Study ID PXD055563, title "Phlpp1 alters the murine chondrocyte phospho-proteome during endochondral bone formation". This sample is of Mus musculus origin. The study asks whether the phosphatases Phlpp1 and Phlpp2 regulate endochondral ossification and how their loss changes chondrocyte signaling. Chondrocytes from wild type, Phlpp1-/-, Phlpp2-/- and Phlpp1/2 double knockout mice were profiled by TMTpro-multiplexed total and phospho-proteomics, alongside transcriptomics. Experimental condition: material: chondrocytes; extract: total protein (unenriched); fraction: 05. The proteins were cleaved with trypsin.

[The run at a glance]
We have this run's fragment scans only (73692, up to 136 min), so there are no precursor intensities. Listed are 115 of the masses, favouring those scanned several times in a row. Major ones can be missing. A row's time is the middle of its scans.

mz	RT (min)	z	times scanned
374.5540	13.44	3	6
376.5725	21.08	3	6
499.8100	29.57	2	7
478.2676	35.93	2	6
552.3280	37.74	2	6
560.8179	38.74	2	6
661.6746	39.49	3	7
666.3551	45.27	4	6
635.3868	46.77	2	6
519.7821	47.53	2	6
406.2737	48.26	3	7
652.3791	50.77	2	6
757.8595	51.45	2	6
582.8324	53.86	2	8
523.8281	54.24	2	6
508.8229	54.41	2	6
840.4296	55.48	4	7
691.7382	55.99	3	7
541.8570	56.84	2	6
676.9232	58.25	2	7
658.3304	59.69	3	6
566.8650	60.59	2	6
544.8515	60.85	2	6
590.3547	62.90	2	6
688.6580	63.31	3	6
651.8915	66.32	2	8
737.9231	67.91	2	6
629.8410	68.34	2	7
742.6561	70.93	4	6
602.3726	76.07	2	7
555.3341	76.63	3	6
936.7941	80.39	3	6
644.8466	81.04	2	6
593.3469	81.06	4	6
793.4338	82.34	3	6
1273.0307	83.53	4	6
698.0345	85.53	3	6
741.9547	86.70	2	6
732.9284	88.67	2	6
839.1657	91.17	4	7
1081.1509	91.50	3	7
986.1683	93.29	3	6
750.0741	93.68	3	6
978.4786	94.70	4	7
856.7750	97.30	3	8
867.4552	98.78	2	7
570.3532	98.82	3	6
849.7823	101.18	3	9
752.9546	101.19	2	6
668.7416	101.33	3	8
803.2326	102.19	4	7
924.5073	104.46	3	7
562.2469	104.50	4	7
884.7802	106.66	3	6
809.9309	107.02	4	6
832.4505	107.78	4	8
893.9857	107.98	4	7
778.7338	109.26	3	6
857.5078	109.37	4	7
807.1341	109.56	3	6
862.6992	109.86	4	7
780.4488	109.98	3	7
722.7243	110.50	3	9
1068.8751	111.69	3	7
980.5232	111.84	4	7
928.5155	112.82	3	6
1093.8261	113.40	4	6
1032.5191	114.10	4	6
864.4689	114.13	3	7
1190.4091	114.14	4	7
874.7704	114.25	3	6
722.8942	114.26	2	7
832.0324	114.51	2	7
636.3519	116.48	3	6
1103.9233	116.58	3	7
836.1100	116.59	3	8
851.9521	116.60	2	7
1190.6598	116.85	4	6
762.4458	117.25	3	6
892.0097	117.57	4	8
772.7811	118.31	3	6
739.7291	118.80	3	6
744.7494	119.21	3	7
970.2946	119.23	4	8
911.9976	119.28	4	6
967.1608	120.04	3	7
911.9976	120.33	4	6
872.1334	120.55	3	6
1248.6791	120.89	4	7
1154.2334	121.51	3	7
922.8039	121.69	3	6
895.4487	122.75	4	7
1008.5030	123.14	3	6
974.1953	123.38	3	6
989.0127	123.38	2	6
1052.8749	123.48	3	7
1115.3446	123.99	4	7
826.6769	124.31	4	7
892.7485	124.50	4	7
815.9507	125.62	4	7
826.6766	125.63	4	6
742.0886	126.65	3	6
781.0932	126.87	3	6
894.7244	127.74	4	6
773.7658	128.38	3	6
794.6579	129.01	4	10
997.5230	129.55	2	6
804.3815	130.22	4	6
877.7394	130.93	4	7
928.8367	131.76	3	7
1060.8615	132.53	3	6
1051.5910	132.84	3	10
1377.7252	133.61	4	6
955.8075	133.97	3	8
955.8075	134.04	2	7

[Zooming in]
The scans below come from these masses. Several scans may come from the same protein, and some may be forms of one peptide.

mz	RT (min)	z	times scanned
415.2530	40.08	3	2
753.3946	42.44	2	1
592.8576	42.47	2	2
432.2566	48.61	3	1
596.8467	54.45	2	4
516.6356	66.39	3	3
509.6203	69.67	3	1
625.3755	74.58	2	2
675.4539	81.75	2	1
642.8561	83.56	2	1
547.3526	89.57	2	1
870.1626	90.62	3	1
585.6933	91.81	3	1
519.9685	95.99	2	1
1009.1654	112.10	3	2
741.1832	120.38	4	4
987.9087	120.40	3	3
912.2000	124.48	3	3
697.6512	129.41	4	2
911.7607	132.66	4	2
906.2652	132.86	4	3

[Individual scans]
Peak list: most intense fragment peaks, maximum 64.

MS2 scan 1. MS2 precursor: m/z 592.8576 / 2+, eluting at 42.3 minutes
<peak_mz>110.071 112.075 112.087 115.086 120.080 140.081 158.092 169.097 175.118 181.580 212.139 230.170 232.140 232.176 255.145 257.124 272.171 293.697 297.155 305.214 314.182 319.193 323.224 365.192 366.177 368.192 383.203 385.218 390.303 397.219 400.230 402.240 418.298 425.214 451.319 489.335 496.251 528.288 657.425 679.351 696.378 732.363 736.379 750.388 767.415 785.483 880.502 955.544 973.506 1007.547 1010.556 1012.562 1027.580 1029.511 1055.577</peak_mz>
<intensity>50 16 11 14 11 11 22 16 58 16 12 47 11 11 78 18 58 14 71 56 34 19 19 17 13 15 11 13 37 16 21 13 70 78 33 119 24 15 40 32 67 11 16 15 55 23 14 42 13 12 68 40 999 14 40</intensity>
Leading candidate: (tmtpro)-LAPAQQPR
Assignment confidence: confident
Also possible: none close
Protein: Cyclin-A2 (Ccna2, P51943)
Assignments:
* 175.12 = y1
* 272.17 = y2
* 400.23 = y3
* 528.29 = y4
* 696.38 = y6
* 767.42 = y7
* 418.30 = b1
* 489.34 = b2
* 657.43 = b4
* 785.48 = b5
* 158.09 = y1-NH3
* 255.15 = y2-NH3
* 383.20 = y3-NH3
* 679.35 = y6-NH3
* 750.39 = y7-NH3
* 390.30 = a1
* 297.16 = PAQ internal
* 368.19 = APAQ internal
* 425.21 = PAQQ internal
* 112.09 = imm(R-NH3)
* 305.21 = intact tag

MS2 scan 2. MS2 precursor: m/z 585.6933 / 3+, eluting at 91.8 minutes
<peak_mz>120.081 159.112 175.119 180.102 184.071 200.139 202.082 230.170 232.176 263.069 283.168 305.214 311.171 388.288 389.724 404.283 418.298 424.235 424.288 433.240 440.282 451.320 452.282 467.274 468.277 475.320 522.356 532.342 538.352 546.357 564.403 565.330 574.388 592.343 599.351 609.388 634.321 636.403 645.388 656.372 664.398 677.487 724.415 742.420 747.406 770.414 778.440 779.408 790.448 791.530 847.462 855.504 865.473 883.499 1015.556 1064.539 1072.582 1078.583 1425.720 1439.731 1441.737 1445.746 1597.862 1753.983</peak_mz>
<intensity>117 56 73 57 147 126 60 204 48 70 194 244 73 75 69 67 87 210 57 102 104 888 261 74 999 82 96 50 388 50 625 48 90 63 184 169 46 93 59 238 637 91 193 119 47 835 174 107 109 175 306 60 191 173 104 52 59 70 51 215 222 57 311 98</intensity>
Leading candidate: (tmtpro)-YPVNSVNILK(tmtpro)
Assignment confidence: confident
Also possible: none close
Protein: T-complex protein 1 subunit alpha (Tcp1, P11983)
Assignments:
* 451.32 = y1
* 564.40 = y2
* 677.49 = y3
* 791.53 = y4
* 468.28 = b1
* 565.33 = b2
* 664.40 = b3
* 778.44 = b4
* 865.47 = b5
* 1078.58 = b7
* 847.46 = b5-H2O
* 440.28 = a1
* 636.40 = a3
* 311.17 = PVN internal
* 305.21 = intact tag

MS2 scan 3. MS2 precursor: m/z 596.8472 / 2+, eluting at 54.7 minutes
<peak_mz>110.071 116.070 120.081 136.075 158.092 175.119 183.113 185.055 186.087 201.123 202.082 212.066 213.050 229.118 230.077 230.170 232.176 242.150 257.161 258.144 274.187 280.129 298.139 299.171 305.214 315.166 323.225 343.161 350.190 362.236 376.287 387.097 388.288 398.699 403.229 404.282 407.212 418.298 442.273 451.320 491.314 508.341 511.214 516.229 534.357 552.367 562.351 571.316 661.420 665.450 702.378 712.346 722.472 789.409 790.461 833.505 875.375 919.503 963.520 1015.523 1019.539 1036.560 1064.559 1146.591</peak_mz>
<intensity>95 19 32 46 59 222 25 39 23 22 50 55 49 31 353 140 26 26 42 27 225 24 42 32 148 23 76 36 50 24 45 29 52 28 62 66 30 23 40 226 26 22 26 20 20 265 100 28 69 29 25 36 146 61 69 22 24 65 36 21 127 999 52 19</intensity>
Leading candidate: (tmtpro)-VSAVEEVR
Assignment confidence: confident
Also possible: none close
Protein: ADP-ribosylation factor-binding protein GGA2 (Gga2, Q6P5E6)
Assignments:
* 175.12 = y1
* 274.19 = y2
* 403.23 = y3
* 702.38 = y6
* 789.41 = y7
* 404.28 = b1
* 491.31 = b2
* 562.35 = b3
* 661.42 = b4
* 790.46 = b5
* 919.50 = b6
* 158.09 = y1-NH3
* 257.16 = y2-NH3
* 376.29 = a1
* 534.36 = a3
* 258.14 = SAV internal
* 305.21 = intact tag

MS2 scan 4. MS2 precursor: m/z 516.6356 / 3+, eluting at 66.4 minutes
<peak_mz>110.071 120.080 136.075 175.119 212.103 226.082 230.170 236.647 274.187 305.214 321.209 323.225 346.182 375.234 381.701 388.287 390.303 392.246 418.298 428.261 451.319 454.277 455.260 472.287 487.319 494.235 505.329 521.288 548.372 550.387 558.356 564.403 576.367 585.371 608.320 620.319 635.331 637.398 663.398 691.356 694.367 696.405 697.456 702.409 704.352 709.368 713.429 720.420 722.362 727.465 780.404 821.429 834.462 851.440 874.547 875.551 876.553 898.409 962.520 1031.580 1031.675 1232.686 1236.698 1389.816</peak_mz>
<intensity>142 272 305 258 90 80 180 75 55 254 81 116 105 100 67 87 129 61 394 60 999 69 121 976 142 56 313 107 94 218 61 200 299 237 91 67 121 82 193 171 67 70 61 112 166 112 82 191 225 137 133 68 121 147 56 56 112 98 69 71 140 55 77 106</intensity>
Leading candidate: (tmtpro)-SSETAAFVK(tmtpro)
Assignment confidence: confident
Also possible: none close
Protein: Retinoid-inducible serine carboxypeptidase (Scpep1, Q920A5)
Assignments:
* 451.32 = y1
* 550.39 = y2
* 697.46 = y3
* 392.25 = b1
* 608.32 = b3
* 709.37 = b4
* 780.40 = b5
* 851.44 = b6
* 691.36 = b4-H2O
* 120.08 = imm(F)
* 305.21 = intact tag

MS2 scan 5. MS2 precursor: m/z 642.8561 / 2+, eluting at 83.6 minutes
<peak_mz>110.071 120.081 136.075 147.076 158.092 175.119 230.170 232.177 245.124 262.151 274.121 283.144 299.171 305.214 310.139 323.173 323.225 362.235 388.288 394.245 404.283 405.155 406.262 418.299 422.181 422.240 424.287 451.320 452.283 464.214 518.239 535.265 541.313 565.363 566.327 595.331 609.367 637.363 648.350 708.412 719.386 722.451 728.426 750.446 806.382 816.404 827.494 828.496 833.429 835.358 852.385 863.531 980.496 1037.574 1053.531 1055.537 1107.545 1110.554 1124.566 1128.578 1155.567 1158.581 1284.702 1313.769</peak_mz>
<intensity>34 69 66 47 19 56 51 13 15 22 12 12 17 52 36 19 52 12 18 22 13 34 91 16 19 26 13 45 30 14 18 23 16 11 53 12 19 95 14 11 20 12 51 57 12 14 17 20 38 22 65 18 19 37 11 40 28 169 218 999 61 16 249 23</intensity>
Leading candidate: (tmtpro)-FNAILC(cam)SR
Assignment confidence: confident
Also possible: none close
Protein: Annexin A11 (Anxa11, P97384)
Assignments:
* 175.12 = y1
* 262.15 = y2
* 422.18 = y3
* 535.27 = y4
* 648.35 = y5
* 719.39 = y6
* 833.43 = y7
* 452.28 = b1
* 566.33 = b2
* 637.36 = b3
* 750.45 = b4
* 863.53 = b5
* 158.09 = y1-NH3
* 245.12 = y2-NH3
* 405.16 = y3-NH3
* 518.24 = y4-NH3
* 816.40 = y7-NH3
* 424.29 = a1
* 609.37 = a3
* 722.45 = a4
* 1284.70 = precursor
* 120.08 = imm(F)
* 305.21 = intact tag

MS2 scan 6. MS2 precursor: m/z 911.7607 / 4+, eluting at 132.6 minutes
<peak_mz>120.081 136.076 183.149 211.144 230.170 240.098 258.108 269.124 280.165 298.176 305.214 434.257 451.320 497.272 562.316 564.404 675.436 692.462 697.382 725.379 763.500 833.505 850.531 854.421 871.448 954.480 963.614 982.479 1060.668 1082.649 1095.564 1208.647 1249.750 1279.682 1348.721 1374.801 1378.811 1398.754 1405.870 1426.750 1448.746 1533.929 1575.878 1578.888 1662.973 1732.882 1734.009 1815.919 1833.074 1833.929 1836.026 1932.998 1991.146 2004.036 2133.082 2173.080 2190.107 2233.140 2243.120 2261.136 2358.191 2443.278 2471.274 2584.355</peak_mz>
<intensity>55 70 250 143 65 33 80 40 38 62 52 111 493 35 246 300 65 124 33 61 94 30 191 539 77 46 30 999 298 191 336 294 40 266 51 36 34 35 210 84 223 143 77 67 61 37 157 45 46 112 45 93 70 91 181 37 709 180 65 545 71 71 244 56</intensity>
Leading candidate: (tmtpro)-EQYEQILAFVQGTVAEGAPIIPISAQLK(tmtpro) with a sodium ion in place of a proton (+21.982 Da) (unlocalised)
Assignment confidence: fairly confident
Also possible: none close
Protein: Eukaryotic translation initiation factor 2 subunit 3, X-linked (Eif2s3x, Q9Z0N1) (or a close relative)
Assignments:
* 451.32 = y1
* 564.40 = y2
* 692.46 = y3
* 763.50 = y4
* 850.53 = y5
* 963.61 = y6
* 1060.67 = y7
* 1662.97 = y13
* 1734.01 = y14
* 1833.07 = y15
* 1991.15 = y17
* 434.26 = b1
* 562.32 = b2
* 725.38 = b3
* 854.42 = b4
* 982.48 = b5
* 1095.56 = b6
* 1208.65 = b7
* 1279.68 = b8
* 1426.75 = b9
* 2133.08 = b16
* 2190.11 = b17
* 2261.14 = b18
* 2358.19 = b19
* 2471.27 = b20
* 2584.36 = b21
* 675.44 = y3-NH3
* 833.51 = y5-NH3
* 2173.08 = b17-NH3
* 2243.12 = b18-H2O
* 697.38 = a3
* 954.48 = a5
* 1398.75 = a9
* 2233.14 = a18
* 2443.28 = a20
* 183.15 = PI-CO internal
* 211.14 = PI internal
* 240.10 = EQ-H2O internal
* 258.11 = EQ internal
* 280.17 = PIS-H2O internal
* 298.18 = PIS internal
* 497.27 = PISAQ internal
* 120.08 = imm(F)
* 136.08 = imm(Y)
* 305.21 = intact tag

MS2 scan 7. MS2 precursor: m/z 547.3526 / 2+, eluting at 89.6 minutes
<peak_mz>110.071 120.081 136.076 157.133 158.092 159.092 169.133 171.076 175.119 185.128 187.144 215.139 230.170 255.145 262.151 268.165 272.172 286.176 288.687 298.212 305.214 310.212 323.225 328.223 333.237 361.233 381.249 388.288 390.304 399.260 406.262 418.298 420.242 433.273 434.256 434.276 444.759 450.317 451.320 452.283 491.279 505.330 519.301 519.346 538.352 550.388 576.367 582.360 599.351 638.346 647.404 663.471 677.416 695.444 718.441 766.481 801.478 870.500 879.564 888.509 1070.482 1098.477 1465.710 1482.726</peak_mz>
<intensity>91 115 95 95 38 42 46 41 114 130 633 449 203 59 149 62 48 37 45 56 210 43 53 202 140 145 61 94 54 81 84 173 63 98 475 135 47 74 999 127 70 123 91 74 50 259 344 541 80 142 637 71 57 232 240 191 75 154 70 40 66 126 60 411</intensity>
Leading candidate: TILALMK(tmtpro)
Assignment confidence: confident
Also possible: none close
Protein: Annexin A11 (Anxa11, P97384)
Assignments:
* 451.32 = y1
* 582.36 = y2
* 695.44 = y3
* 766.48 = y4
* 879.56 = y5
* 215.14 = b2
* 328.22 = b3
* 399.26 = b4
* 310.21 = b3-H2O
* 381.25 = b4-H2O
* 187.14 = a2
* 538.35 = precursor-H2O++
* 298.21 = ILA internal
* 305.21 = intact tag

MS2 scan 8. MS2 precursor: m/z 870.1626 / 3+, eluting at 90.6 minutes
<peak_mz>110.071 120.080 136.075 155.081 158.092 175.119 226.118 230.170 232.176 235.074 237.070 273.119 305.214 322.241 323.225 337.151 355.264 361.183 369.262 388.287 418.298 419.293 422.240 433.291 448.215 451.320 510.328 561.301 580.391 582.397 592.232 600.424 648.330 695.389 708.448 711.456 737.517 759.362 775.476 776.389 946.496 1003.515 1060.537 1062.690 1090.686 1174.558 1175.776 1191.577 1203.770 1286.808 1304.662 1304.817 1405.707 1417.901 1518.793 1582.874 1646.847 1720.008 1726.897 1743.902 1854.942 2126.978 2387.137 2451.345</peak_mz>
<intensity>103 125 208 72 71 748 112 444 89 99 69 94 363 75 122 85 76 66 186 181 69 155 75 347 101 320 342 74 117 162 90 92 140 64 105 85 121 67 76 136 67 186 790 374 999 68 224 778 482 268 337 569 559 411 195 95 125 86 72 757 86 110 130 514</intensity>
Leading candidate: (tmtpro)-K(tmtpro)QPGAITLMGGGIQSLSADR
Assignment confidence: confident
Also possible: none close
Protein: ADP-ribosylation factor-binding protein GGA2 (Gga2, Q6P5E6)
Assignments:
* 175.12 = y1
* 361.18 = y3
* 448.22 = y4
* 561.30 = y5
* 648.33 = y6
* 776.39 = y7
* 946.50 = y9
* 1003.52 = y10
* 1060.54 = y11
* 1191.58 = y12
* 1304.66 = y13
* 1405.71 = y14
* 1518.79 = y15
* 1646.85 = y17
* 1743.90 = y18
* 737.52 = b1
* 369.26 = b1++
* 433.29 = b2++
* 510.33 = b4++
* 1090.69 = b5
* 1203.77 = b6
* 1304.82 = b7
* 1417.90 = b8
* 1720.01 = b12
* 158.09 = y1-NH3
* 273.12 = y2-NH3
* 759.36 = y7-NH3
* 1174.56 = y12-NH3
* 1854.94 = y19-NH3
* 1286.81 = b7-H2O
* 1062.69 = a5
* 1175.78 = a6
* 155.08 = PG internal
* 226.12 = QP internal
* 305.21 = intact tag

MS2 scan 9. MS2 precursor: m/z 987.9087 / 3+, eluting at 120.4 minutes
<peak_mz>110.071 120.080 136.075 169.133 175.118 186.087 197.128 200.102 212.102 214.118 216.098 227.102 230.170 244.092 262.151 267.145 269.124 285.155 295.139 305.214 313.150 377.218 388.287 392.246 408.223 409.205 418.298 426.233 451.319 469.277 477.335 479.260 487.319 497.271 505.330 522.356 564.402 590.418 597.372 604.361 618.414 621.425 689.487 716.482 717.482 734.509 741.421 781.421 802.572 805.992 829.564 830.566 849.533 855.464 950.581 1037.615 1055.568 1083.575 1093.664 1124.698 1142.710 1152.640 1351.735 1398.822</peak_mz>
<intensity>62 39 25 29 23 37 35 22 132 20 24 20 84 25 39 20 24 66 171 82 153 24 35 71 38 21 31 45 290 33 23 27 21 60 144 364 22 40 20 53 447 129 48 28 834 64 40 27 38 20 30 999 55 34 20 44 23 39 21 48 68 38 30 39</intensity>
Leading candidate: (tmtpro)-SLLVIPNTLAVNAAQDSTDLVAK(tmtpro)
Assignment confidence: confident
Also possible: none close
Protein: T-complex protein 1 subunit alpha (Tcp1, P11983)
Assignments:
* 451.32 = y1
* 522.36 = y2
* 621.43 = y3
* 734.51 = y4
* 849.53 = y5
* 950.58 = y6
* 1037.62 = y7
* 1152.64 = y8
* 1351.74 = y10
* 392.25 = b1
* 505.33 = b2
* 618.41 = b3
* 717.48 = b4
* 830.57 = b5
* 1142.71 = b8
* 487.32 = b2-H2O
* 1124.70 = b8-H2O
* 477.34 = a2
* 590.42 = a3
* 689.49 = a4
* 802.57 = a5
* 186.09 = NA internal
* 200.10 = AQ internal
* 212.10 = PN internal
* 214.12 = VN internal
* 216.10 = NT internal
* 244.09 = QD internal
* 285.16 = AVN internal
* 295.14 = PNT-H2O internal
* 313.15 = PNT internal
* 426.23 = IPNT internal
* 497.27 = PNTLA internal
* 305.21 = intact tag

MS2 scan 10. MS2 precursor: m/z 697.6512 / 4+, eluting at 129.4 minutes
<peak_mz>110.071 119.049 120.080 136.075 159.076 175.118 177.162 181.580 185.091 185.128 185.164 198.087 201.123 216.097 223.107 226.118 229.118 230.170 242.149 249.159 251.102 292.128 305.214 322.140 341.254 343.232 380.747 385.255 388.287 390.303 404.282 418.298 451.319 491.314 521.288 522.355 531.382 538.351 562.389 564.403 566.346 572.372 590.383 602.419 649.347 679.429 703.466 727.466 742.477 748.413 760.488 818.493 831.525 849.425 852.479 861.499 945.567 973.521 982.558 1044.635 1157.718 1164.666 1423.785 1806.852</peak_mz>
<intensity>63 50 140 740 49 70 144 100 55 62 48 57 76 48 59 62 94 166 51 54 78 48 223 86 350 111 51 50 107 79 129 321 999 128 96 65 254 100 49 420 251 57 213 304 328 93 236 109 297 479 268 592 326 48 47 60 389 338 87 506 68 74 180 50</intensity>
Leading candidate: (tmtpro)-ILATGANVILTTGGIDDMYLK(tmtpro)
Assignment confidence: confident
Also possible: none close
Protein: T-complex protein 1 subunit alpha (Tcp1, P11983)
Assignments:
* 451.32 = y1
* 564.40 = y2
* 727.47 = y3
* 418.30 = b1
* 531.38 = b2
* 602.42 = b3
* 703.47 = b4
* 760.49 = b5
* 831.53 = b6
* 945.57 = b7
* 1044.64 = b8
* 1157.72 = b9
* 649.35 = y9-H2O++
* 742.48 = b5-H2O
* 390.30 = a1
* 159.08 = TG internal
* 185.13 = LA internal
* 198.09 = TGG-H2O internal
* 201.12 = ID-CO internal
* 216.10 = TGG internal
* 229.12 = ID internal
* 136.08 = imm(Y)
* 305.21 = intact tag

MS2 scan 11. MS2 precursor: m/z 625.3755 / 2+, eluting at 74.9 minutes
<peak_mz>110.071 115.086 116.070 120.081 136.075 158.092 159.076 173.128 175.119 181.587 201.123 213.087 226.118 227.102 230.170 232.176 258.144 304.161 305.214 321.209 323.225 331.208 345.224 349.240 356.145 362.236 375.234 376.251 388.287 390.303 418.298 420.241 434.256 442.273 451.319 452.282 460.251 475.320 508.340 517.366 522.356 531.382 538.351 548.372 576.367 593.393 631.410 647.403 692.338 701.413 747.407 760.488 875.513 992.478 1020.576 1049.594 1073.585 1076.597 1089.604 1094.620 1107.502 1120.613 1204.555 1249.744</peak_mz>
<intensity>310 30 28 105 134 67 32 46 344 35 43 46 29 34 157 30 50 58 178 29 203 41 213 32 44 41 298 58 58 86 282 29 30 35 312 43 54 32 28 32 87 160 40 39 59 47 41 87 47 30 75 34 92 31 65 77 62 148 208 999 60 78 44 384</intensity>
Leading candidate: (tmtpro)-GLTALDTVR
Assignment confidence: confident
Also possible: none close
Protein: Ankyrin repeat and SAM domain-containing protein 1A (Anks1a, P59672)
Assignments:
* 175.12 = y1
* 375.23 = y3
* 362.24 = b1
* 475.32 = b2
* 576.37 = b3
* 647.40 = b4
* 760.49 = b5
* 875.51 = b6
* 158.09 = y1-NH3
* 548.37 = a3
* 1249.74 = precursor
* 305.21 = intact tag

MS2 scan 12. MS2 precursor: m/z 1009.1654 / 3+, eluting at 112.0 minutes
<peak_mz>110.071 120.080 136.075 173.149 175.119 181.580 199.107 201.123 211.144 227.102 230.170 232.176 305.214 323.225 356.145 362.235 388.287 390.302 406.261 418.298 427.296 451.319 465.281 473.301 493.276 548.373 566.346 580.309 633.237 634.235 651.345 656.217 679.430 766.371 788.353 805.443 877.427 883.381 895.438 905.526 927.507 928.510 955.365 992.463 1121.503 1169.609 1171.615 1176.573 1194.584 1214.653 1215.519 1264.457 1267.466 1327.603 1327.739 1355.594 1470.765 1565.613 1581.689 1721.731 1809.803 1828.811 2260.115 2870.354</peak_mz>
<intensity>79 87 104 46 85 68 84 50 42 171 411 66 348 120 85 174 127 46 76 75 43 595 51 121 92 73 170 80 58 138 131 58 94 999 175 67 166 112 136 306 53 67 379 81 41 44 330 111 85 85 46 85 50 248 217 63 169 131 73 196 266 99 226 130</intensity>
Leading candidate: (tmtpro)-GMSADPEEYDLADLSSLPEIDK(tmtpro) + a sodium ion in place of a proton (+21.982 Da) (site open)
Assignment confidence: fairly confident
Also possible: none close
Protein: NADPH--cytochrome P450 reductase (Por, P37040)
Assignments:
* 451.32 = y1
* 566.35 = y2
* 679.43 = y3
* 927.51 = y5
* 1214.65 = y8
* 1327.74 = y9
* 2260.12 = y17
* 362.24 = b1
* 493.28 = b2
* 580.31 = b3
* 651.35 = b4
* 766.37 = b5
* 992.46 = b7
* 1121.50 = b8
* 465.28 = a2
* 356.15 = PEE internal
* 634.24 = PEEYD internal
* 136.08 = imm(Y)
* 305.21 = intact tag

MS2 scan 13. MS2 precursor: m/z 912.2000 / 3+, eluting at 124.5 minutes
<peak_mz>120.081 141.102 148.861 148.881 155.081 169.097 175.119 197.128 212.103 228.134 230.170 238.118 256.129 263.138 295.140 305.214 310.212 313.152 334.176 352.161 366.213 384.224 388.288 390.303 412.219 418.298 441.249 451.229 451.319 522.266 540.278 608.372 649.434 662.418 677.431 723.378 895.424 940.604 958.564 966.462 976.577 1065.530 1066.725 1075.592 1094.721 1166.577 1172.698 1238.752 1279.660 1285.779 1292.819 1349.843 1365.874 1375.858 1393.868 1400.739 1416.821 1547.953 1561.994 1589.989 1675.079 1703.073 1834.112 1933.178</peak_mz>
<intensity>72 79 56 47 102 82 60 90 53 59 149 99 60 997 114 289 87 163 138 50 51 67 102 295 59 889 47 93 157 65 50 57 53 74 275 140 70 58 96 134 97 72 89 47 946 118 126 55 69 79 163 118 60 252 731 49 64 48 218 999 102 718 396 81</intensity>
Leading candidate: (tmtpro)-LPFK(tmtpro)PTTPVIMVGPGTGVAPF
Assignment confidence: confident
Also possible: none close
Protein: NADPH--cytochrome P450 reductase (Por, P37040)
Assignments:
* 263.14 = y2
* 334.18 = y3
* 418.30 = b1
* 662.42 = b3
* 1094.72 = b4
* 1292.82 = b6
* 1393.87 = b7
* 1589.99 = b9
* 1703.07 = b10
* 1834.11 = b11
* 1933.18 = b12
* 1375.86 = b7-H2O
* 390.30 = a1
* 1066.73 = a4
* 1365.87 = a7
* 1561.99 = a9
* 1675.08 = a10
* 141.10 = AP-CO internal
* 155.08 = GP internal
* 169.10 = AP internal
* 197.13 = PV internal
* 212.10 = GPG internal
* 228.13 = GVA internal
* 238.12 = PGT-H2O internal
* 256.13 = PGT internal
* 310.21 = PVI internal
* 313.15 = GPGT internal
* 412.22 = PGTGV internal
* 441.25 = PVIM internal
* 677.43 = PFK(tmtpro) internal
* 976.58 = PFK(tmtpro)PTT internal
* 120.08 = imm(F)
* 305.21 = intact tag

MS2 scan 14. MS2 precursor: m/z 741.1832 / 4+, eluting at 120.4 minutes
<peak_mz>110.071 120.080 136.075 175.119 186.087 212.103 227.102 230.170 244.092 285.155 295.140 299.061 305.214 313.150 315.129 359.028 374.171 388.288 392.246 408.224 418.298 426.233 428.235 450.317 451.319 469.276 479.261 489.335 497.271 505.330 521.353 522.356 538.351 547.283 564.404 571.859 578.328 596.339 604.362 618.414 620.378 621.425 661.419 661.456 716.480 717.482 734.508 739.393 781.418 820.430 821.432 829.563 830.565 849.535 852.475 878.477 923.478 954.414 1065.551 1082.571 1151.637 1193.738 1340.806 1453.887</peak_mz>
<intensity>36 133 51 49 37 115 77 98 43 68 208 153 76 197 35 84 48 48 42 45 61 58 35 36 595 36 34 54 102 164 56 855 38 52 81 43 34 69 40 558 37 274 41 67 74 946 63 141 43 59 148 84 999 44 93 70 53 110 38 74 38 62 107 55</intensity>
The same neutral mass as scan 9, at another charge and at about the same time. Recurring here: that scan's b3, b4, b5, y1, y2, y3, y4 and y5.
Leading candidate: (tmtpro)-SLLVIPNTLAVNAAQDSTDLVAK(tmtpro)
Assignment confidence: fairly confident
Also possible: none close
Protein: T-complex protein 1 subunit alpha (Tcp1, P11983)
Assignments:
* 451.32 = y1
* 522.36 = y2
* 621.43 = y3
* 734.51 = y4
* 849.54 = y5
* 392.25 = b1
* 505.33 = b2
* 618.41 = b3
* 717.48 = b4
* 830.57 = b5
* 186.09 = NA internal
* 212.10 = PN internal
* 244.09 = QD internal
* 285.16 = AVN internal
* 295.14 = PNT-H2O internal
* 313.15 = PNT internal
* 315.13 = AQD internal
* 426.23 = IPNT internal
* 497.27 = PNTLA internal
* 596.34 = PNTLAV internal
* 305.21 = intact tag

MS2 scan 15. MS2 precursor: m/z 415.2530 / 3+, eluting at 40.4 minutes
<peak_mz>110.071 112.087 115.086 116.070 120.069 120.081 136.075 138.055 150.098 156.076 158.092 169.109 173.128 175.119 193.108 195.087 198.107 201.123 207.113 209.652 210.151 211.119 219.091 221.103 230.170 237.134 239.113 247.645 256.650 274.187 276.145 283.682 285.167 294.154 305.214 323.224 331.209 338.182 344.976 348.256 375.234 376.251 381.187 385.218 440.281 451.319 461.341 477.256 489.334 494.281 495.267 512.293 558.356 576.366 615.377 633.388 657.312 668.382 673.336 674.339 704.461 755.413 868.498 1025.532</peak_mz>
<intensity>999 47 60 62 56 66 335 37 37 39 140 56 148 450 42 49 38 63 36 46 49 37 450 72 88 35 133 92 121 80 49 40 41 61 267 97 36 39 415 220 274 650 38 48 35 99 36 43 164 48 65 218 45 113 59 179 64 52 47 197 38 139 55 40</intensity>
Leading candidate: (tmtpro)-AISGVHTVR
Assignment confidence: confident
Also possible: none close
Protein: Eukaryotic translation initiation factor 2 subunit 3, X-linked (Eif2s3x, Q9Z0N1) (or a close relative)
Assignments:
* 175.12 = y1
* 274.19 = y2
* 375.23 = y3
* 512.29 = y4
* 256.65 = y4++
* 668.38 = y6
* 755.41 = y7
* 868.50 = y8
* 376.25 = b1
* 489.33 = b2
* 576.37 = b3
* 633.39 = b4
* 158.09 = y1-NH3
* 494.28 = y4-H2O
* 495.27 = y4-NH3
* 247.65 = y4-H2O++
* 558.36 = b3-H2O
* 615.38 = b4-H2O
* 348.26 = a1
* 461.34 = a2
* 173.13 = IS-CO internal
* 201.12 = IS internal
* 211.12 = HT-CO internal
* 221.10 = HT-H2O internal
* 237.13 = VH internal
* 239.11 = HT internal
* 294.15 = GVH internal
* 338.18 = VHT internal
* 381.19 = SGVH internal
* 110.07 = imm(H)
* 112.09 = imm(R-NH3)
* 305.21 = intact tag

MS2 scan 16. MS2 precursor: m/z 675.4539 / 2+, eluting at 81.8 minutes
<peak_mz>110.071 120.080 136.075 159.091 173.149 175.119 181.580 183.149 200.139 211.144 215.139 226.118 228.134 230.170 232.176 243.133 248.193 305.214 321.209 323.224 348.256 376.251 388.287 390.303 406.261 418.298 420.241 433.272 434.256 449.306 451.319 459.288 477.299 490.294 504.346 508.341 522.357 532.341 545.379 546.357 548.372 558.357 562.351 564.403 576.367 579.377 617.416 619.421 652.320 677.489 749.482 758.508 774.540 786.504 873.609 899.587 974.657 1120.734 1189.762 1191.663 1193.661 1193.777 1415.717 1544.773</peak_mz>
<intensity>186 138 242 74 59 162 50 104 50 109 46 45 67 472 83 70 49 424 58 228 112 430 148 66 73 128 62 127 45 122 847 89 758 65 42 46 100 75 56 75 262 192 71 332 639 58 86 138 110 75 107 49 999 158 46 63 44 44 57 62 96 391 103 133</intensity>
Leading candidate: (tmtpro)-ATVPIIK(tmtpro)
Assignment confidence: confident
Also possible: none close
Protein: Terminal nucleotidyltransferase 4B (Tent4b, Q68ED3) (or a close relative)
Assignments:
* 451.32 = y1
* 564.40 = y2
* 677.49 = y3
* 774.54 = y4
* 873.61 = y5
* 974.66 = y6
* 376.25 = b1
* 477.30 = b2
* 576.37 = b3
* 786.50 = b5
* 899.59 = b6
* 459.29 = b2-H2O
* 558.36 = b3-H2O
* 348.26 = a1
* 449.31 = a2
* 548.37 = a3
* 758.51 = a5
* 183.15 = PI-CO internal
* 211.14 = PI internal
* 305.21 = intact tag

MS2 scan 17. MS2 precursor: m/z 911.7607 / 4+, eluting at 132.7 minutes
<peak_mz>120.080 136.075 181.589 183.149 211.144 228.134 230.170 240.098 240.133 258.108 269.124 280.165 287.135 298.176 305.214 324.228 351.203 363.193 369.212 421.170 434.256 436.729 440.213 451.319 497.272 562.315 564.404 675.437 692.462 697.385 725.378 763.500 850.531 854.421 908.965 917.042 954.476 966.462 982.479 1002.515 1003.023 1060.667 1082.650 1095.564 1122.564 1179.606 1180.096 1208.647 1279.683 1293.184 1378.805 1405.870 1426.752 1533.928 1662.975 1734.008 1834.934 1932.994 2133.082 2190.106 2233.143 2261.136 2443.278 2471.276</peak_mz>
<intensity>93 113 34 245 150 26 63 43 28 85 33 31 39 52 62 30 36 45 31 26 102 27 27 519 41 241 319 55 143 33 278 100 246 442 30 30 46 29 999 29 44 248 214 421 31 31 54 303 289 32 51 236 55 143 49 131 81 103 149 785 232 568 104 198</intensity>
The same precursor as scan 6 and at about the same time. Recurring here: scan 6's y1, y2, y3, y4, y5, y7, y13 and y14.
Leading candidate: (tmtpro)-EQYEQILAFVQGTVAEGAPIIPISAQLK(tmtpro) with a sodium ion in place of a proton (+21.982 Da); the site is not settled
Assignment confidence: fairly confident
Also possible: none close
Protein: Eukaryotic translation initiation factor 2 subunit 3, X-linked (Eif2s3x, Q9Z0N1) (or a close relative)
Assignments:
* 451.32 = y1
* 564.40 = y2
* 692.46 = y3
* 763.50 = y4
* 850.53 = y5
* 1060.67 = y7
* 1662.98 = y13
* 1734.01 = y14
* 917.04 = y15++
* 434.26 = b1
* 562.32 = b2
* 725.38 = b3
* 854.42 = b4
* 982.48 = b5
* 1095.56 = b6
* 1208.65 = b7
* 1279.68 = b8
* 1426.75 = b9
* 2133.08 = b16
* 2190.11 = b17
* 2261.14 = b18
* 2471.28 = b20
* 675.44 = y3-NH3
* 697.39 = a3
* 2233.14 = a18
* 2443.28 = a20
* 183.15 = PI-CO internal
* 211.14 = PI internal
* 228.13 = VQ internal
* 240.10 = EQ-H2O internal
* 258.11 = EQ internal
* 269.12 = QGT-H2O internal
* 280.17 = PIS-H2O internal
* 287.14 = QGT internal
* 298.18 = PIS internal
* 324.23 = PII internal
* 369.21 = PISA internal
* 421.17 = QYE internal
* 497.27 = PISAQ internal
* 120.08 = imm(F)
* 136.08 = imm(Y)
* 305.21 = intact tag

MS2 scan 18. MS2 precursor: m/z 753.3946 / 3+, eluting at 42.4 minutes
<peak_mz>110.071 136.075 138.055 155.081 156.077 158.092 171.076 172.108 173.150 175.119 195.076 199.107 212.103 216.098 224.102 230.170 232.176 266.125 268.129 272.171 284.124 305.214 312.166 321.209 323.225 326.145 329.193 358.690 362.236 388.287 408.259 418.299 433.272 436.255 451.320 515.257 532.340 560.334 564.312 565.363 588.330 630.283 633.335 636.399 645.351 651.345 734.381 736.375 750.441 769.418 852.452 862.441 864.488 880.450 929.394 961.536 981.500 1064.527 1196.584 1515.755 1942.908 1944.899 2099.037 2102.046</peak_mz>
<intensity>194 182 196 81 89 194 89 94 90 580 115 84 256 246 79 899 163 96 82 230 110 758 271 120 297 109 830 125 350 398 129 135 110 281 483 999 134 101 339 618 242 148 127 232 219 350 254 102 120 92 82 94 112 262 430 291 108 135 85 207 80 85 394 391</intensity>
Leading candidate: (tmtpro)-MQSTQTTNTPNNANK(tmtpro)
Assignment confidence: confident
Also possible: none close
Protein: Terminal nucleotidyltransferase 4B (Tent4b, Q68ED3)
Assignments:
* 451.32 = y1
* 565.36 = y2
* 636.40 = y3
* 750.44 = y4
* 864.49 = y5
* 961.54 = y6
* 436.26 = b1
* 564.31 = b2
* 651.35 = b3
* 880.45 = b5
* 981.50 = b6
* 1196.58 = b8
* 633.34 = b3-H2O
* 734.38 = b4-H2O
* 862.44 = b5-H2O
* 1064.53 = b7-H2O
* 408.26 = a1
* 852.45 = a5
* 326.15 = PNN internal
* 305.21 = intact tag

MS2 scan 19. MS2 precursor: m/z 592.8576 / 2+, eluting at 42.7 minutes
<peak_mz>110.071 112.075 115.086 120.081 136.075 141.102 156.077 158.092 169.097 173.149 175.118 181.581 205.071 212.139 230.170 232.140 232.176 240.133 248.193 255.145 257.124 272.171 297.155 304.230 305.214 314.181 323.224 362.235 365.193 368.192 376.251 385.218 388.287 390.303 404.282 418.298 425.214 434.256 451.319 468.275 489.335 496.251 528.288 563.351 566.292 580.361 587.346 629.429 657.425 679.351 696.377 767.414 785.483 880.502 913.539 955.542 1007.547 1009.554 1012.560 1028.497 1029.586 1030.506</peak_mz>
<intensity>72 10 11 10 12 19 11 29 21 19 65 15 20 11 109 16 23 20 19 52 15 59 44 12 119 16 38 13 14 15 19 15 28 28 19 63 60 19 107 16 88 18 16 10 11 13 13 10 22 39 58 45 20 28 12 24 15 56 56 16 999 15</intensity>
Same precursor as scan 1 and at about the same time. Shared peaks include scan 1's b2, b4, b5, y1, y2, y4, y6 and y7.
Leading candidate: (tmtpro)-LAPAQQPR
Assignment confidence: confident
Also possible: none close
Protein: Cyclin-A2 (Ccna2, P51943)
Assignments:
* 175.12 = y1
* 272.17 = y2
* 528.29 = y4
* 696.38 = y6
* 767.41 = y7
* 418.30 = b1
* 489.34 = b2
* 657.43 = b4
* 785.48 = b5
* 913.54 = b6
* 158.09 = y1-NH3
* 255.15 = y2-NH3
* 679.35 = y6-NH3
* 390.30 = a1
* 629.43 = a4
* 240.13 = APA internal
* 297.16 = PAQ internal
* 368.19 = APAQ internal
* 425.21 = PAQQ internal
* 305.21 = intact tag

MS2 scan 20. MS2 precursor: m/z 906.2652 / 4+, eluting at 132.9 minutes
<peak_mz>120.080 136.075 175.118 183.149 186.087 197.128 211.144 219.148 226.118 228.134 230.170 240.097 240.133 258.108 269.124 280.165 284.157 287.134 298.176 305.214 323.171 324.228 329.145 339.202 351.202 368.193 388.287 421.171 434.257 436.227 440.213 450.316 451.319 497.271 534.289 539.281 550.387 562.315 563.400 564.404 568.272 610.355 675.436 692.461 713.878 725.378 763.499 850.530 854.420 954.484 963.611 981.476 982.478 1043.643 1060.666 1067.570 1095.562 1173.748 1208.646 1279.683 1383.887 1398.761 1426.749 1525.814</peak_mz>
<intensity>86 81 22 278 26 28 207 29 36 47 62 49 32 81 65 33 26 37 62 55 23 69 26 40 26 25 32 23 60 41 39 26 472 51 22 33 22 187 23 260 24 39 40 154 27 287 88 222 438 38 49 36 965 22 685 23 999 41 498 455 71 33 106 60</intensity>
Relative to scan 6, this peptide measures about 21.98 Da lighter. Shared peaks include that scan's b9, y1, y2, y3, y4, y5, y6 and y7.
Leading candidate: (tmtpro)-EQYEQILAFVQGTVAEGAPIIPISAQLK(tmtpro)
Assignment confidence: confident
Also possible: none close
Protein: Eukaryotic translation initiation factor 2 subunit 3, X-linked (Eif2s3x, Q9Z0N1) (or a close relative)
Assignments:
* 451.32 = y1
* 564.40 = y2
* 692.46 = y3
* 763.50 = y4
* 850.53 = y5
* 963.61 = y6
* 1060.67 = y7
* 1173.75 = y8
* 1383.89 = y10
* 434.26 = b1
* 562.32 = b2
* 725.38 = b3
* 854.42 = b4
* 982.48 = b5
* 1095.56 = b6
* 1208.65 = b7
* 1279.68 = b8
* 1426.75 = b9
* 1525.81 = b10
* 675.44 = y3-NH3
* 1043.64 = y7-NH3
* 954.48 = a5
* 1067.57 = a6
* 1398.76 = a9
* 183.15 = PI-CO internal
* 186.09 = QG internal
* 211.14 = PI internal
* 226.12 = GAP internal
* 228.13 = VQ internal
* 240.10 = EQ-H2O internal
* 258.11 = EQ internal
* 269.12 = QGT-H2O internal
* 280.17 = PIS-H2O internal
* 287.13 = QGT internal
* 298.18 = PIS internal
* 324.23 = PII internal
* 329.15 = AEGA internal
* 339.20 = GAPI internal
* 421.17 = QYE internal
* 497.27 = PISAQ internal
* 610.36 = PISAQL internal
* 120.08 = imm(F)
* 136.08 = imm(Y)
* 305.21 = intact tag

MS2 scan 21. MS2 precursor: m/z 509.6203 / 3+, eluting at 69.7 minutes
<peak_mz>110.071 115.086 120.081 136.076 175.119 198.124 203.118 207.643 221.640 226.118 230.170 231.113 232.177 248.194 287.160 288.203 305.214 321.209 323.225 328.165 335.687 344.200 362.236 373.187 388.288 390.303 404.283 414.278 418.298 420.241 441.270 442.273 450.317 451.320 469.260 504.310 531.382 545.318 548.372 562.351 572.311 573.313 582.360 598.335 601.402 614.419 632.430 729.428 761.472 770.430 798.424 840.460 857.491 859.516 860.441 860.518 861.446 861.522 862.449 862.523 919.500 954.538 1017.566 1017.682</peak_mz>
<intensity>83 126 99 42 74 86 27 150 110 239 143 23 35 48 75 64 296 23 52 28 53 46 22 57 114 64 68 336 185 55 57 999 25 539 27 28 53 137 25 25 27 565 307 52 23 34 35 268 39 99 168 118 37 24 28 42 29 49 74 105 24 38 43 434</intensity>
Leading candidate: (tmtpro)-HMPQFMK(tmtpro)
Assignment confidence: confident
Also possible: none close
Protein: Oligoribonuclease, mitochondrial (Rexo2, Q9D8S4)
Assignments:
* 451.32 = y1
* 582.36 = y2
* 729.43 = y3
* 857.49 = y4
* 954.54 = y5
* 442.27 = b1
* 221.64 = b1++
* 573.31 = b2
* 287.16 = b2++
* 335.69 = b3++
* 798.42 = b4
* 840.46 = y4-NH3
* 469.26 = y5-NH3++
* 414.28 = a1
* 545.32 = a2
* 770.43 = a4
* 198.12 = PQ-CO internal
* 226.12 = PQ internal
* 373.19 = PQF internal
* 110.07 = imm(H)
* 120.08 = imm(F)
* 305.21 = intact tag

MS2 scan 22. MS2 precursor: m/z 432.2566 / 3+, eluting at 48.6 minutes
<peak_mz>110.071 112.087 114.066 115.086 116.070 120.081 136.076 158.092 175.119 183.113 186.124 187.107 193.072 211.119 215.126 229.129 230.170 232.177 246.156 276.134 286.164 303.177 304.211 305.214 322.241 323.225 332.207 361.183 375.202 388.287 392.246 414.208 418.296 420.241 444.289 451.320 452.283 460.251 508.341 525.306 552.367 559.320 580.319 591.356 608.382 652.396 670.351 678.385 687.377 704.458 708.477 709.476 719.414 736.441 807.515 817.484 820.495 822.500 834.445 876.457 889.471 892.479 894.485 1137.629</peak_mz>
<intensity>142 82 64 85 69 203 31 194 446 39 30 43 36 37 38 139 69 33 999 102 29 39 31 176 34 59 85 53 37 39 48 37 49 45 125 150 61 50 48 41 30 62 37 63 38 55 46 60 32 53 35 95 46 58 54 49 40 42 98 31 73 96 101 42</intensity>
Leading candidate: (tmtpro)-RFQVVDAR
Assignment confidence: confident
Also possible: none close
Protein: 3-mercaptopyruvate sulfurtransferase (Mpst, Q99J99)
Assignments:
* 175.12 = y1
* 246.16 = y2
* 361.18 = y3
* 460.25 = y4
* 559.32 = y5
* 687.38 = y6
* 834.45 = y7
* 608.38 = b2
* 736.44 = b3
* 525.31 = b6++
* 158.09 = y1-NH3
* 229.13 = y2-NH3
* 670.35 = y6-NH3
* 591.36 = b2-NH3
* 719.41 = b3-NH3
* 276.13 = FQ internal
* 375.20 = FQV internal
* 112.09 = imm(R-NH3)
* 120.08 = imm(F)
* 305.21 = intact tag

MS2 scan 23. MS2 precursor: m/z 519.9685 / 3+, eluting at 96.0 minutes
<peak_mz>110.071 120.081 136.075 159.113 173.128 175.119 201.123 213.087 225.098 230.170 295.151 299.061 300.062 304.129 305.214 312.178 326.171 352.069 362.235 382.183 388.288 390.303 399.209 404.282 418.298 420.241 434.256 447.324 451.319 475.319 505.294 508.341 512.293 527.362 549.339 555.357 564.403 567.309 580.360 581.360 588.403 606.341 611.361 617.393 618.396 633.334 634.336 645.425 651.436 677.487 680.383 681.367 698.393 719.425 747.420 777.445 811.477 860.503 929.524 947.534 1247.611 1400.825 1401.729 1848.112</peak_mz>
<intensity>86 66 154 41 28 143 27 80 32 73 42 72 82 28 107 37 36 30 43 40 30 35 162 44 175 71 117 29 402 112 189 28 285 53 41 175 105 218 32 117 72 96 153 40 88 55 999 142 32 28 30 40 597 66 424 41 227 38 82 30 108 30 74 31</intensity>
Leading candidate: (tmtpro)-EAEILSVLSHR
Assignment confidence: confident
Also possible: none close
Protein: Mitogen-activated protein kinase kinase kinase 20 (Map3k20, Q9ESL4)
Assignments:
* 175.12 = y1
* 312.18 = y2
* 399.21 = y3
* 512.29 = y4
* 611.36 = y5
* 698.39 = y6
* 811.48 = y7
* 434.26 = b1
* 505.29 = b2
* 634.34 = b3
* 747.42 = b4
* 860.50 = b5
* 947.53 = b6
* 295.15 = y2-NH3
* 382.18 = y3-NH3
* 680.38 = y6-H2O
* 681.37 = y6-NH3
* 929.52 = b6-H2O
* 606.34 = a3
* 719.43 = a4
* 173.13 = LS-CO internal
* 201.12 = LS internal
* 225.10 = SH internal
* 110.07 = imm(H)
* 305.21 = intact tag

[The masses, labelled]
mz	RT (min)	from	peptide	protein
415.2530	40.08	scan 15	(tmtpro)-AISGVHTVR	Eif2s3x (or a close relative)
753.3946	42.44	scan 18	(tmtpro)-MQSTQTTNTPNNANK(tmtpro)	Tent4b
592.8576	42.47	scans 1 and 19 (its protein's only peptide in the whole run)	(tmtpro)-LAPAQQPR	Ccna2 (rests on one peptide)
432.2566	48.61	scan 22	(tmtpro)-RFQVVDAR	Mpst
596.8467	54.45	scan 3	(tmtpro)-VSAVEEVR	Gga2
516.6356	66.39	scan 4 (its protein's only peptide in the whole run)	(tmtpro)-SSETAAFVK(tmtpro)	Scpep1 (rests on one peptide)
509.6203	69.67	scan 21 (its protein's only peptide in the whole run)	(tmtpro)-HMPQFMK(tmtpro)	Rexo2 (rests on one peptide)
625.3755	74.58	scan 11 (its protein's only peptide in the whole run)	(tmtpro)-GLTALDTVR	Anks1a (rests on one peptide)
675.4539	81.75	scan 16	(tmtpro)-ATVPIIK(tmtpro)	Tent4b (or a close relative)
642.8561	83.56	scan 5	(tmtpro)-FNAILC(cam)SR	Anxa11
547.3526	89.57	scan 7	TILALMK(tmtpro)	Anxa11
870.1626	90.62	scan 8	(tmtpro)-K(tmtpro)QPGAITLMGGGIQSLSADR	Gga2
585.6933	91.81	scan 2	(tmtpro)-YPVNSVNILK(tmtpro)	Tcp1
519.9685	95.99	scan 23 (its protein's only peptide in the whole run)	(tmtpro)-EAEILSVLSHR	Map3k20 (rests on one peptide)
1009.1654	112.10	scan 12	(tmtpro)-GMSADPEEYDLADLSSLPEIDK(tmtpro) plus a sodium ion in place of a proton (+21.982 Da), site not determined	Por
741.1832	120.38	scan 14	(tmtpro)-SLLVIPNTLAVNAAQDSTDLVAK(tmtpro)	Tcp1
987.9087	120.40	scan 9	(tmtpro)-SLLVIPNTLAVNAAQDSTDLVAK(tmtpro)	Tcp1
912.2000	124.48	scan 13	(tmtpro)-LPFK(tmtpro)PTTPVIMVGPGTGVAPF	Por
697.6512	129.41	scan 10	(tmtpro)-ILATGANVILTTGGIDDMYLK(tmtpro)	Tcp1
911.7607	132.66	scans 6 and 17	(tmtpro)-EQYEQILAFVQGTVAEGAPIIPISAQLK(tmtpro), carrying a sodium ion in place of a proton (+21.982 Da) at an undetermined site	Eif2s3x (or a close relative)
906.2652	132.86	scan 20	(tmtpro)-EQYEQILAFVQGTVAEGAPIIPISAQLK(tmtpro)	Eif2s3x (or a close relative)

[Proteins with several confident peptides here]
- Scans 2, 9, 10 and 14: 3 peptides of T-complex protein 1 subunit alpha (Tcp1, P11983). These scans cover residues 190-199, 278-298 and 444-466 of its 556 residues.
- Scans 3 and 8: 2 peptides of ADP-ribosylation factor-binding protein GGA2 (Gga2, Q6P5E6). These scans cover residues 234-241 and 388-407 of its 603 residues.
- Scans 5 and 7: 2 peptides of Annexin A11 (Anxa11, P97384). These scans cover residues 263-269 and 377-384 of its 503 residues.
- Scans 6, 15, 17 and 20: 2 peptides of Eukaryotic translation initiation factor 2 subunit 3, X-linked (Eif2s3x, Q9Z0N1). These scans cover residues 60-68 and 202-229 of its 472 residues. Each could also come from a close relative.
- Scans 12 and 13: 2 peptides of NADPH--cytochrome P450 reductase (Por, P37040). These scans cover residues 109-130 and 520-540 of its 678 residues.
- Scans 16 and 18: 2 peptides of Terminal nucleotidyltransferase 4B (Tent4b, Q68ED3). These scans cover residues 229-235 and 559-573 of its 633 residues. 1 of the peptides could also come from a close relative.